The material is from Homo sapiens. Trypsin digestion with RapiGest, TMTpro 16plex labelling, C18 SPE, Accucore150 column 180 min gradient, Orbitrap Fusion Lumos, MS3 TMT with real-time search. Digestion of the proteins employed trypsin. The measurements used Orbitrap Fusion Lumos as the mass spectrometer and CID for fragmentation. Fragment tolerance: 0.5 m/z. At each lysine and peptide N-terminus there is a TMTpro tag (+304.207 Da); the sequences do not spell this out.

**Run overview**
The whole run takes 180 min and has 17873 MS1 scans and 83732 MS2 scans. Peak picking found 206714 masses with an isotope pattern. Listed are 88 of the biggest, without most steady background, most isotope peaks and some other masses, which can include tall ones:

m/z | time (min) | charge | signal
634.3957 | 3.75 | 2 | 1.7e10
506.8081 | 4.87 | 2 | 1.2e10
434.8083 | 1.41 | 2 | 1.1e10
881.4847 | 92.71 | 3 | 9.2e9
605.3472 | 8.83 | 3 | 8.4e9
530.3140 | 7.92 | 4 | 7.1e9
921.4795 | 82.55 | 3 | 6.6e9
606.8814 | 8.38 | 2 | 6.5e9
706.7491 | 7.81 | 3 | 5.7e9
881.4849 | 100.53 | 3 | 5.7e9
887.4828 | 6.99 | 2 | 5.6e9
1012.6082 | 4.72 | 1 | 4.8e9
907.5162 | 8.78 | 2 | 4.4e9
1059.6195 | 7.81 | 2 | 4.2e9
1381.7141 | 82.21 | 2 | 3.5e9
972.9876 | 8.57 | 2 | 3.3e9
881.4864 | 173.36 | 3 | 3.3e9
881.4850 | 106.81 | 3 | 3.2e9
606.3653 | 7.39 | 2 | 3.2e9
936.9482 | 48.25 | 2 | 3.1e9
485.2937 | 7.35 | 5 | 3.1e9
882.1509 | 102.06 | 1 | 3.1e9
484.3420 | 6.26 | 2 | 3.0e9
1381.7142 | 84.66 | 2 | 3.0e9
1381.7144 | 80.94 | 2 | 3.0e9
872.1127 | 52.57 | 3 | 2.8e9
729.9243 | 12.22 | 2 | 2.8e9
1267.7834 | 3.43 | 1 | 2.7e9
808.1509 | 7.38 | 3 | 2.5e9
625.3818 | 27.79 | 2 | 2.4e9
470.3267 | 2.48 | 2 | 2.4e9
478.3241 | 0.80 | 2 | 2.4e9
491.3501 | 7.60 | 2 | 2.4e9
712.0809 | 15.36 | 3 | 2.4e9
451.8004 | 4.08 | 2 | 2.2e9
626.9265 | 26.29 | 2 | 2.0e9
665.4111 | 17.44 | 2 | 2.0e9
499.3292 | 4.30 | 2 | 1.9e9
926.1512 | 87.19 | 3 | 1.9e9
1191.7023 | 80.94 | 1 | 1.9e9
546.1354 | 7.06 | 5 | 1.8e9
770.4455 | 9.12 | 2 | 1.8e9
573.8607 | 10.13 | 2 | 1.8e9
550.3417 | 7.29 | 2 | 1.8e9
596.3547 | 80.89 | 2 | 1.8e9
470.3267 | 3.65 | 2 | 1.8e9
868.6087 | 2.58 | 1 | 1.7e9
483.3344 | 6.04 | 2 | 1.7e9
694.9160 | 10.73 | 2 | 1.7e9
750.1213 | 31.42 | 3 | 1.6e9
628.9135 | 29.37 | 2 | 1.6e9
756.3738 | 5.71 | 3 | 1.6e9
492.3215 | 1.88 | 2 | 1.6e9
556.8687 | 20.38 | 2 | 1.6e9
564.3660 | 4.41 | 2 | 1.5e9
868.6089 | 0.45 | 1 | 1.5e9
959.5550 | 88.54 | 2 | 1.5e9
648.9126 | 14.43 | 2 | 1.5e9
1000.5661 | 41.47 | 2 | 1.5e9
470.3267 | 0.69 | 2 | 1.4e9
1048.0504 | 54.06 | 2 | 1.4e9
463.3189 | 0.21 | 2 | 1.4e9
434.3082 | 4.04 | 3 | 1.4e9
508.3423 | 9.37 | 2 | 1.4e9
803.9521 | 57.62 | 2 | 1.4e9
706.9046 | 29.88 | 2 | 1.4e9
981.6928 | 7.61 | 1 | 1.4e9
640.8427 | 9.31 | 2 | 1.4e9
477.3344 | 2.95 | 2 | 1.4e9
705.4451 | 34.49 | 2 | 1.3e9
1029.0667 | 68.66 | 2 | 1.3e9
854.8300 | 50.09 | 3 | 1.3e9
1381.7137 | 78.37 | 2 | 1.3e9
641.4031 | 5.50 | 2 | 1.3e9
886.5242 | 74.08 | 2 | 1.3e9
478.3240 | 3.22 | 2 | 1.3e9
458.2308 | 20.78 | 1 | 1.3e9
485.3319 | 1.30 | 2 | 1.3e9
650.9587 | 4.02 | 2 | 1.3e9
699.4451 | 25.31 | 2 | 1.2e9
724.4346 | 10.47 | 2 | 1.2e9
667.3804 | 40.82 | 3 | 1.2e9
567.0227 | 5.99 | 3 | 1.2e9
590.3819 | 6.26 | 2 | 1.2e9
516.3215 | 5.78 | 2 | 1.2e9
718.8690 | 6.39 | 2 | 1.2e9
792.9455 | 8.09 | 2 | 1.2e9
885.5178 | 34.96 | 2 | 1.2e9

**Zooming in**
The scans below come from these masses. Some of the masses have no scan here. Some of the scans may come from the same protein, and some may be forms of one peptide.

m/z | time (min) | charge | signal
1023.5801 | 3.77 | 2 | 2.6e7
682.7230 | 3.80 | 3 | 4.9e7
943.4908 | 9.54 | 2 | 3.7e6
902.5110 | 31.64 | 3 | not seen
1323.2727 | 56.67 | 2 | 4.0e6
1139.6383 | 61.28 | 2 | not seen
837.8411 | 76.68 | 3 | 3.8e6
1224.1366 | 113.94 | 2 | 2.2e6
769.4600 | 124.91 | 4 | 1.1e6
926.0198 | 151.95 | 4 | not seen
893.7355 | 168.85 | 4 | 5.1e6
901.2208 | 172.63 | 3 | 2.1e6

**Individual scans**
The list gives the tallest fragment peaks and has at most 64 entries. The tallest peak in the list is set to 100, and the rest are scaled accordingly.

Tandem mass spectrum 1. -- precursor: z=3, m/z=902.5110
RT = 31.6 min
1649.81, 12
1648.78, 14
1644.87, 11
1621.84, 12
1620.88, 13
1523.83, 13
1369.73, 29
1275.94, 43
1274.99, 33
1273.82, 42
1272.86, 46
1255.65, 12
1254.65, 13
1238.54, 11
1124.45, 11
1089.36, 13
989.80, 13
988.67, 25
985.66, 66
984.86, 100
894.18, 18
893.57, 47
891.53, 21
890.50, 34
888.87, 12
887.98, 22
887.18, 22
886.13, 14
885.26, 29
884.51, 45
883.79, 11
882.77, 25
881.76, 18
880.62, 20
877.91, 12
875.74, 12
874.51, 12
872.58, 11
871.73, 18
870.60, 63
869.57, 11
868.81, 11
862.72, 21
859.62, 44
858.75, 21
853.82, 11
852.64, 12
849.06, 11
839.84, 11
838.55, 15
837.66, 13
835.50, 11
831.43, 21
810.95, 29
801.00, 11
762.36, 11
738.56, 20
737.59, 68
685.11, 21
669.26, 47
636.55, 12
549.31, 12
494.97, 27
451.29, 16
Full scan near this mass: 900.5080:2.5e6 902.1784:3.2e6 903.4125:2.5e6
Fragment annotation:
494.97: b4(2+)
669.26: b8(2+)
737.59: b1
738.56: b1 isotope
762.36: y14(2+)
810.95: y15(2+)
835.50: y7-NH3
852.64: y7
859.62: y16(2+)
984.86: y19(2+)
988.67: b4
989.80: b4 isotope
1272.86: y11
1273.82: y11 isotope
1369.73: y12
1523.83: y14
1620.88: y15
1621.84: y15 isotope
Leading candidate: KPPGPPPGPPPPQ(+0.98)VVQMYGR
Confidence: uncertain, 55%
Alternative assignments: KPPGPPPGPPPPQVVQ(+0.98)MYGR - outside chance, 25%
Protein: WW domain-binding protein 11 (WBP11, Q9Y2W2), if the peptide is right

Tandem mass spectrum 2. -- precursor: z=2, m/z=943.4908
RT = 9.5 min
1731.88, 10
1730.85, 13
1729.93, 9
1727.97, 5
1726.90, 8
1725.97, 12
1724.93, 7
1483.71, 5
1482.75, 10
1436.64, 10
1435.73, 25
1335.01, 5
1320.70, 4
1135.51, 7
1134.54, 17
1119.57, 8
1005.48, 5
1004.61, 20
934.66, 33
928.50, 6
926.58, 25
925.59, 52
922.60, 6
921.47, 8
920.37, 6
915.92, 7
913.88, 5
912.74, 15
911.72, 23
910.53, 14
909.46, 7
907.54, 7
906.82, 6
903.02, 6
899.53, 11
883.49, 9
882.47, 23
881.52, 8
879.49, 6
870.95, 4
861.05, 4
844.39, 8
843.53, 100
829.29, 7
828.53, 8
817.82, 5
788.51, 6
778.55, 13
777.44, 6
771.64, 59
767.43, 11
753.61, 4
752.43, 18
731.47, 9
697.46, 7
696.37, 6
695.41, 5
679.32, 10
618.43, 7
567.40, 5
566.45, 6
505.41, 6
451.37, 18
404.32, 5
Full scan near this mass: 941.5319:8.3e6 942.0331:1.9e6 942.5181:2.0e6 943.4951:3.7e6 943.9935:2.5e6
Fragment annotation:
404.32: b1
451.37: y1
505.41: b2
566.45: y2
752.43: y4
753.61: y4 isotope
767.43: b4
882.47: b5
883.49: b5 isotope
934.66: parent-H2O(2+)
1004.61: y6
1005.48: y6 isotope
1119.57: y7
1134.54: b7
1135.51: b7 isotope
1320.70: b9
1435.73: b10
1436.64: b10 isotope
1482.75: y10
1483.71: y10 isotope
Leading candidate: VTFDDHDSVDK
Confidence: secure, 99%
Protein: Heterogeneous nuclear ribonucleoprotein A1 (HNRNPA1, P09651) (or a close relative)

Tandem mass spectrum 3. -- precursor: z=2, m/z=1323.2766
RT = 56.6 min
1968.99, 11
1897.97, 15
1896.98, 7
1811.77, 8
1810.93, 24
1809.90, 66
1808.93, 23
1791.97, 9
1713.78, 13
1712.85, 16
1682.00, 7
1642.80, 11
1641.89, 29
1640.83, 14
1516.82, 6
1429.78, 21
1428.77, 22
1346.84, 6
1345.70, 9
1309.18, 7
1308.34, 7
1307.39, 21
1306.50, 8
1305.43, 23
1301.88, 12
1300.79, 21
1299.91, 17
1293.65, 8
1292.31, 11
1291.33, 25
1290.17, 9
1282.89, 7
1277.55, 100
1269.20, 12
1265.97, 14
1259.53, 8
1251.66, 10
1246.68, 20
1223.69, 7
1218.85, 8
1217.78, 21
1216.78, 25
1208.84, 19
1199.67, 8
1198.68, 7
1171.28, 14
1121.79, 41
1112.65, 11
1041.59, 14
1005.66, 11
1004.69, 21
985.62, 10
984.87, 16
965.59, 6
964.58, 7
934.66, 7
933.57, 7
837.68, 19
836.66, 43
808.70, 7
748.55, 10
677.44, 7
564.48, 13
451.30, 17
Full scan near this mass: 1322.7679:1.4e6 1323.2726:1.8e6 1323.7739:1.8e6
Fragment annotation:
451.30: y1
564.48: y2
677.44: y3
748.55: y4
808.70: a2
836.66: b2
837.68: b2 isotope
933.57: b3
964.58: y6
1004.69: b4
1005.66: b4 isotope
1199.67: b6-NH3
1216.78: b6
1217.78: b6 isotope
1299.91: y9
1345.70: b7
1346.84: b7 isotope
1428.77: y10
1516.82: b9-NH3
1640.83: y12
1791.97: y14-NH3
1808.93: y14
1896.98: b12
Leading candidate: VKPAPDETSFSEALLK at M+1
Confidence: secure, 99%
Protein: Interleukin enhancer-binding factor 2 (ILF2, Q12905)

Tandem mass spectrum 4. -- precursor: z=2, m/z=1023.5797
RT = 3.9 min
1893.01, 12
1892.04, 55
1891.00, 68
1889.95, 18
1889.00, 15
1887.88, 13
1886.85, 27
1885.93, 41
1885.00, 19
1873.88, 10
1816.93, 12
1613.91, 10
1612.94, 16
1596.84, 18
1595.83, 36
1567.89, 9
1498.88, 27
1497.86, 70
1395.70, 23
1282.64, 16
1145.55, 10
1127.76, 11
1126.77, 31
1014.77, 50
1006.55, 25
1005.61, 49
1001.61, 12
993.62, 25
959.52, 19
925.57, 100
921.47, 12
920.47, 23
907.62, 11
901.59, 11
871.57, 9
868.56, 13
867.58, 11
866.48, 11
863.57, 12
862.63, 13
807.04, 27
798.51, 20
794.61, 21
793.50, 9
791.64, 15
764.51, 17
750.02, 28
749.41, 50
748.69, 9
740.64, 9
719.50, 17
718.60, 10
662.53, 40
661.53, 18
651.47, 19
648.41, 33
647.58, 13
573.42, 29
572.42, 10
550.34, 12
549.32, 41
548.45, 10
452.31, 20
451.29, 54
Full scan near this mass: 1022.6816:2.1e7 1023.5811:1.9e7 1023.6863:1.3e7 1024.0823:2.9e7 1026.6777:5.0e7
Fragment annotation:
451.29: y1
452.31: y1 isotope
549.32: b2
550.34: y2
573.42: b8(2+)
651.47: y3
749.41: y11(2+)
764.51: y4
807.04: y12(2+)
901.59: y5
920.47: b5
921.47: b5 isotope
1014.77: parent-H2O(2+)
1126.77: y8
1127.76: y8 isotope
1145.55: b8
1282.64: b9
1395.70: b10
1497.86: y11
1498.88: y11 isotope
1595.83: b12
1596.84: b12 isotope
1612.94: y12
1613.91: y12 isotope
Leading candidate: EDSQRPGAHLTVK
Confidence: secure, 99%
Protein: Heterogeneous nuclear ribonucleoprotein A1 (HNRNPA1, P09651) (or a close relative)

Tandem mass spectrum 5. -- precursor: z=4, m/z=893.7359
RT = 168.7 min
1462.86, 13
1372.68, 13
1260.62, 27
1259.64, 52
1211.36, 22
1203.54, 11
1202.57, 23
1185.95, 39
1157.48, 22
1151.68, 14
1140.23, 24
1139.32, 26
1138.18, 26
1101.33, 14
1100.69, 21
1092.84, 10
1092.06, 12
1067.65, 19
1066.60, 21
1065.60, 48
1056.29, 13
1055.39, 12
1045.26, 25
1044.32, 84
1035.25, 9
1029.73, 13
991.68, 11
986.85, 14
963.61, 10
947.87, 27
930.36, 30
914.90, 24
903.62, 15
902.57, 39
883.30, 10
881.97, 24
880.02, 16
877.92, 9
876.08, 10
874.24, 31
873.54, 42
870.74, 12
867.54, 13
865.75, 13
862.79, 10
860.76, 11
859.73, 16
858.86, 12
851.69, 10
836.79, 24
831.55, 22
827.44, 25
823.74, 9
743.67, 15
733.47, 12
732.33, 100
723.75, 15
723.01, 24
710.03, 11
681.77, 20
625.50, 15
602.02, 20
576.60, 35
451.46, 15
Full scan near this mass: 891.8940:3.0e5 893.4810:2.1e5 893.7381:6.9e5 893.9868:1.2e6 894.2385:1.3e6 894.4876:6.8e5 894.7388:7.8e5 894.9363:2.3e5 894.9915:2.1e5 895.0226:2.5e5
Fragment annotation:
576.60: b7(2+)
602.02: y10(2+)
681.77: b9(2+)
732.33: y6
733.47: y6 isotope
743.67: y13(2+)
831.55: y7
836.79: b19(3+)
873.54: b12(2+)
902.57: y8
903.62: y8 isotope
930.36: b13(2+)
947.87: b22(3+)
986.85: b14(2+)
1035.25: b15-H2O(2+)
1044.32: b15(2+)
1065.60: y9
1066.60: y9 isotope
1100.69: b16(2+)
1151.68: b7
1157.48: b17(2+)
1185.95: b18(2+)
1202.57: y10
1203.54: y10 isotope
1211.36: y21(2+)
1259.64: y11
1260.62: y11 isotope
1372.68: y12
1462.86: b10
Leading candidate: IRFPGFEPLTPWILDLLGHYAVMNNPTR
Confidence: secure, 99%
Protein: Interleukin enhancer-binding factor 2 (ILF2, Q12905)

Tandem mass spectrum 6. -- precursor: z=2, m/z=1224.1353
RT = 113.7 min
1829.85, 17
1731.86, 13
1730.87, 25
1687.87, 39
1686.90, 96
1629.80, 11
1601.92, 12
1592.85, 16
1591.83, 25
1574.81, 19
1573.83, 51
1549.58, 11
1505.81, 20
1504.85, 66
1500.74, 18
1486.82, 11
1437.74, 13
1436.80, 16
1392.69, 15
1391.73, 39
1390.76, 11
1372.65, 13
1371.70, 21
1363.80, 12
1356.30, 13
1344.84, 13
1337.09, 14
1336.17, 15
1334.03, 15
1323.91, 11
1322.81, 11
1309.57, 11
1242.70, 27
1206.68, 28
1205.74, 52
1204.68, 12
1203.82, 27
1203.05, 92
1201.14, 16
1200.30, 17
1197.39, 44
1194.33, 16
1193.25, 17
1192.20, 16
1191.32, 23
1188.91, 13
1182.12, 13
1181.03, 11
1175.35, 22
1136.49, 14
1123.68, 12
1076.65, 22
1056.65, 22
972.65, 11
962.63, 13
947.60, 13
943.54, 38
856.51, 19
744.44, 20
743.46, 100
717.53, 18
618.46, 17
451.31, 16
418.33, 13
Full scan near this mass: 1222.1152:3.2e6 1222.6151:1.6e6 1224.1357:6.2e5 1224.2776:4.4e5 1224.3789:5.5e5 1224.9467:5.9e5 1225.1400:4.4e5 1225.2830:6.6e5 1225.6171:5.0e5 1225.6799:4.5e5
Fragment annotation:
418.33: b1 or y4
618.46: b3
717.53: b4
743.46: y7
744.44: y7 isotope
856.51: y8
943.54: y9
947.60: b6
1056.65: y10
1076.65: b7
1205.74: b8
1206.68: b8 isotope
1242.70: y11
1363.80: a9
1371.70: y12
1372.65: y12 isotope
1391.73: b9
1392.69: b9 isotope
1486.82: b10-H2O
1500.74: y13
1504.85: b10
1505.81: b10 isotope
1573.83: b11-H2O
1574.81: b11-H2O isotope
1591.83: b11
1592.85: b11 isotope
1629.80: y14
1686.90: b12-H2O
1687.87: b12-H2O isotope
1730.87: y15
1731.86: y15 isotope
1829.85: y16
Leading candidate: LAEVTEEEWLSIPEVGDAR
Confidence: secure, 99%
Protein: Pre-mRNA-processing factor 6 (PRPF6, O94906)

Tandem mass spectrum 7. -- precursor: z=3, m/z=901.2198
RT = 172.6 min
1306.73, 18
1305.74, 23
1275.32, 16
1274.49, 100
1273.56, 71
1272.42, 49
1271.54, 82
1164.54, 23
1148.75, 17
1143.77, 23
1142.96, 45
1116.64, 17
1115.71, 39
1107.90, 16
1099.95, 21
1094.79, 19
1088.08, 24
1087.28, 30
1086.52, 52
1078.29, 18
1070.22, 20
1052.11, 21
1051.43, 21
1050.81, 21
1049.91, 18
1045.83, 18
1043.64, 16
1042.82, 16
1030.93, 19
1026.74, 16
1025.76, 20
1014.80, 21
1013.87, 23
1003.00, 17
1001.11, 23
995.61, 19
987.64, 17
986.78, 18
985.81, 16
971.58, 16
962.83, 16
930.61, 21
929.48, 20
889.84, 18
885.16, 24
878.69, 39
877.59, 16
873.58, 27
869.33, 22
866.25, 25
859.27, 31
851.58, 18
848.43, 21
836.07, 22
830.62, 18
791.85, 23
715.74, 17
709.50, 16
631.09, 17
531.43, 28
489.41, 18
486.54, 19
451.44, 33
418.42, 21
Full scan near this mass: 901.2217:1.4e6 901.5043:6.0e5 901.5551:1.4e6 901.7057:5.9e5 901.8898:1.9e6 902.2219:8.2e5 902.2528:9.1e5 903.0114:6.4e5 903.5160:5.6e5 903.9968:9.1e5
Fragment annotation:
418.42: b1
531.43: b2
830.62: y13(2+)
866.25: y14(2+)
930.61: y15(2+)
971.58: b6
1001.11: b14(2+)
1042.82: b7
1086.52: y18(2+)
1099.95: b16(2+)
1142.96: y19(2+)
1164.54: b17(2+)
1305.74: y9
1306.73: y9 isotope
Leading candidate: ILPTLEAVAALGNKVVESLR
Confidence: secure, 99%
Protein: Interleukin enhancer-binding factor 2 (ILF2, Q12905)

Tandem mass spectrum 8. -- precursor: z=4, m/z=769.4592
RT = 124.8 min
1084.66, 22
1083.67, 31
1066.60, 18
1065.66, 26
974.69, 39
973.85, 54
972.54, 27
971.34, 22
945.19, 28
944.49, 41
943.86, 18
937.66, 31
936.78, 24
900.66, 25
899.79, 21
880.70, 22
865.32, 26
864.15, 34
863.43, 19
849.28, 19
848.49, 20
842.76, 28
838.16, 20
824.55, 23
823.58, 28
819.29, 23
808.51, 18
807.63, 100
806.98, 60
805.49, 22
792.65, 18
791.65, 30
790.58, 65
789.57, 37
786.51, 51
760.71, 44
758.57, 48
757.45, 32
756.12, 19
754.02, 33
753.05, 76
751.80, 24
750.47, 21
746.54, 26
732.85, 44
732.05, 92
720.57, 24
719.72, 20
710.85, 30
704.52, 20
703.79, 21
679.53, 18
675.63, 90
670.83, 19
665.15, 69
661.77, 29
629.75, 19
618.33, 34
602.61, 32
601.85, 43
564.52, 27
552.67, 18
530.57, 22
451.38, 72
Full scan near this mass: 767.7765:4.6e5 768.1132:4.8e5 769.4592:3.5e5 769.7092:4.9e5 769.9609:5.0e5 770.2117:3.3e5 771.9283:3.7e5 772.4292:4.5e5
Fragment annotation:
451.38: y1
564.52: y2
601.85: b8(2+)
675.63: b9(2+)
732.05: b10(2+)
790.58: y4
791.65: y4 isotope
806.98: y9(2+)
848.49: y17(3+)
1065.66: b7
1066.60: b7 isotope
1083.67: y7
1084.66: y7 isotope
Leading candidate: LDALSNFHFIPKPPVPEIK
Confidence: secure, 99%
Protein: U3 small nucleolar ribonucleoprotein protein MPP10 (MPHOSPH10, O00566)

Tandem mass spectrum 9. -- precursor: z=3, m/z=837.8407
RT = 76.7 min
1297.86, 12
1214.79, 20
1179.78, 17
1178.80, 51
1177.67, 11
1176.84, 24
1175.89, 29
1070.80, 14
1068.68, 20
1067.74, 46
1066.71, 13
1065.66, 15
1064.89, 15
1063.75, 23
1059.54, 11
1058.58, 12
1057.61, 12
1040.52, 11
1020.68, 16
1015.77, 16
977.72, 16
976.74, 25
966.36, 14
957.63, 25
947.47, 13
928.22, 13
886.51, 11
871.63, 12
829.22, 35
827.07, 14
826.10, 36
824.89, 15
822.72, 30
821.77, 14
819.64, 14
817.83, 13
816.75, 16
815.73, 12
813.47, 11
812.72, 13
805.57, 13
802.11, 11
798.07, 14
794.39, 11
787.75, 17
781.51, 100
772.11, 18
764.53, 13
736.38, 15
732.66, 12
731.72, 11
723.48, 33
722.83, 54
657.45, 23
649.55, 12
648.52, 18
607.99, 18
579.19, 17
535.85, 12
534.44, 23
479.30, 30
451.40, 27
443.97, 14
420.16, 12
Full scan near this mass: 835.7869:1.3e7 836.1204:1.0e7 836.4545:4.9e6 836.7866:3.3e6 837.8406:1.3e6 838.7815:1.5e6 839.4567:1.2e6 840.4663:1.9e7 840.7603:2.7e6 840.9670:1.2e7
Fragment annotation:
451.40: y1
479.30: b6(2+)
534.44: y4(2+)
535.85: b7(2+)
607.99: y5(2+)
657.45: y6(2+)
722.83: b10(2+)
723.48: b4
886.51: b5
957.63: b6
1067.74: y4
1214.79: y5
1297.86: b9
Leading candidate: AIYAYALQVFPSKK
Confidence: secure, 99%
Protein: Pre-mRNA-processing factor 6 (PRPF6, O94906)

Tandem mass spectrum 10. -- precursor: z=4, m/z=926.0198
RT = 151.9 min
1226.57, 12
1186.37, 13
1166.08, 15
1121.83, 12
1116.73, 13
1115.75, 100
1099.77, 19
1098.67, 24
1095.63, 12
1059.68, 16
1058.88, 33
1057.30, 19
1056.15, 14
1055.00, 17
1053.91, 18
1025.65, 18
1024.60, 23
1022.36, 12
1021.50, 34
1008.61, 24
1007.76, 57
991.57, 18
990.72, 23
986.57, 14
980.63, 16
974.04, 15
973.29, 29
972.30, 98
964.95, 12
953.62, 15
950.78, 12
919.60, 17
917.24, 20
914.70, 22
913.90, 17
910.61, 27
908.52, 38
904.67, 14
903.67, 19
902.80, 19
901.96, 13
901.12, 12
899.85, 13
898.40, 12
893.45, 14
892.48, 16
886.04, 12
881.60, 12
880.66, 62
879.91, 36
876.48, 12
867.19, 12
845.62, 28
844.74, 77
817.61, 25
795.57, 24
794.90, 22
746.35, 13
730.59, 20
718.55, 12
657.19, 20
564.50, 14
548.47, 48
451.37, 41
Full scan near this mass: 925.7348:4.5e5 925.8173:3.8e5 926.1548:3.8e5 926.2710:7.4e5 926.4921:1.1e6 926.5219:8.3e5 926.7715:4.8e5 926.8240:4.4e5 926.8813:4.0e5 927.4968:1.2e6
Fragment annotation:
451.37: y1
564.50: y2
817.61: b5
844.74: b13(2+)
914.70: b6
919.60: y5
972.30: y16(2+)
990.72: y6
991.57: y6 isotope
1007.76: y17(2+)
1021.50: b17(2+)
1057.30: y18(2+)
1098.67: b8
1099.77: b8 isotope
1121.83: y19(2+)
1186.37: y20(2+)
Leading candidate: VVSNLPAITMEEVAPVSVSDAALLAPEEIK
Confidence: probable, 90%
Protein: U3 small nucleolar ribonucleoprotein protein MPP10 (MPHOSPH10, O00566)

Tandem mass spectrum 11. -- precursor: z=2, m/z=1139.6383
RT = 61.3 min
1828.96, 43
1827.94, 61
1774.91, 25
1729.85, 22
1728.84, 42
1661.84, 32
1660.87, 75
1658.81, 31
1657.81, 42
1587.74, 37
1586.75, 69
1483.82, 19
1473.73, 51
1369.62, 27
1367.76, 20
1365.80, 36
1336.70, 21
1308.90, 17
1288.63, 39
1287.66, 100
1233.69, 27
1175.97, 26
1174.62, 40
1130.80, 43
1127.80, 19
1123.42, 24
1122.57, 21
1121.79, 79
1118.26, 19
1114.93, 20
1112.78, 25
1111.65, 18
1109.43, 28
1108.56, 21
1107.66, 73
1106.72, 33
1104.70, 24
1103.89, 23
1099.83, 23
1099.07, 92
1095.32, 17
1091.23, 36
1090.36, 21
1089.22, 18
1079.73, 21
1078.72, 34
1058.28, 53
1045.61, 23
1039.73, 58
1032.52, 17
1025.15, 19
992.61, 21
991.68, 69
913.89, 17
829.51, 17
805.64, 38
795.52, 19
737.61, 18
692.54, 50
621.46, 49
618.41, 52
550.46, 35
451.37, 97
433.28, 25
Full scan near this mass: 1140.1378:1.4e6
Fragment annotation:
433.28: b1
451.37: y1
550.46: y2
618.41: b3
621.46: y3
692.54: y4
805.64: y5
829.51: b5
991.68: y6
992.61: y6 isotope
1045.61: b7
1104.70: y7
1130.80: parent-H2O(2+)
1174.62: b8
1233.69: y8
1287.66: b9
1288.63: b9 isotope
1473.73: b10
1586.75: b11
1587.74: b11 isotope
1657.81: b12
1658.81: b12 isotope
1660.87: y12
1661.84: y12 isotope
1728.84: b13
1729.85: b13 isotope
1774.91: y13
1827.94: b14
1828.96: b14 isotope
Leading candidate: QANPNSEEIWLAAVK
Confidence: secure, 99%
Protein: Pre-mRNA-processing factor 6 (PRPF6, O94906)

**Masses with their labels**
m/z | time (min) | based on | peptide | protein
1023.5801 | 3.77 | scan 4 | EDSQRPGAHLTVK | HNRNPA1 (or a close relative)
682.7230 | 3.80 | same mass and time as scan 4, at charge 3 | EDSQRPGAHLTVK | HNRNPA1 (or a close relative)
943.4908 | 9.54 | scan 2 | VTFDDHDSVDK | HNRNPA1 (or a close relative)
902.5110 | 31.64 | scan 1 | KPPGPPPGPPPPQ(+0.98)VVQMYGR (uncertain) | WBP11, if the peptide is right
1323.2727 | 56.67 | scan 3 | VKPAPDETSFSEALLK at M+1 | ILF2
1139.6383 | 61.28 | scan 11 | QANPNSEEIWLAAVK | PRPF6
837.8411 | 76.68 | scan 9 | AIYAYALQVFPSKK | PRPF6
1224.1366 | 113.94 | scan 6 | LAEVTEEEWLSIPEVGDAR | PRPF6
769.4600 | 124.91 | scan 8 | LDALSNFHFIPKPPVPEIK | MPHOSPH10
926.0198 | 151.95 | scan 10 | VVSNLPAITMEEVAPVSVSDAALLAPEEIK | MPHOSPH10
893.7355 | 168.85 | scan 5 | IRFPGFEPLTPWILDLLGHYAVMNNPTR | ILF2
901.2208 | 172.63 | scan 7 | ILPTLEAVAALGNKVVESLR | ILF2

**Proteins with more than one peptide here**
- Scans 2 and 4: 2 peptides of Heterogeneous nuclear ribonucleoprotein A1 (HNRNPA1, P09651). These scans cover residues 93-105 and 151-161 of its 372 residues. Each could also come from a close relative.
- Scans 3, 5 and 7: 3 peptides of Interleukin enhancer-binding factor 2 (ILF2, Q12905). These scans cover residues 44-59, 128-147 and 232-259 of its 390 residues.
- Scans 6, 9 and 11: 3 peptides of Pre-mRNA-processing factor 6 (PRPF6, O94906). These scans cover residues 149-167, 561-574 and 636-650 of its 941 residues.
- Scans 8 and 10: 2 peptides of U3 small nucleolar ribonucleoprotein protein MPP10 (MPHOSPH10, O00566). These scans cover residues 507-555 of its 681 residues.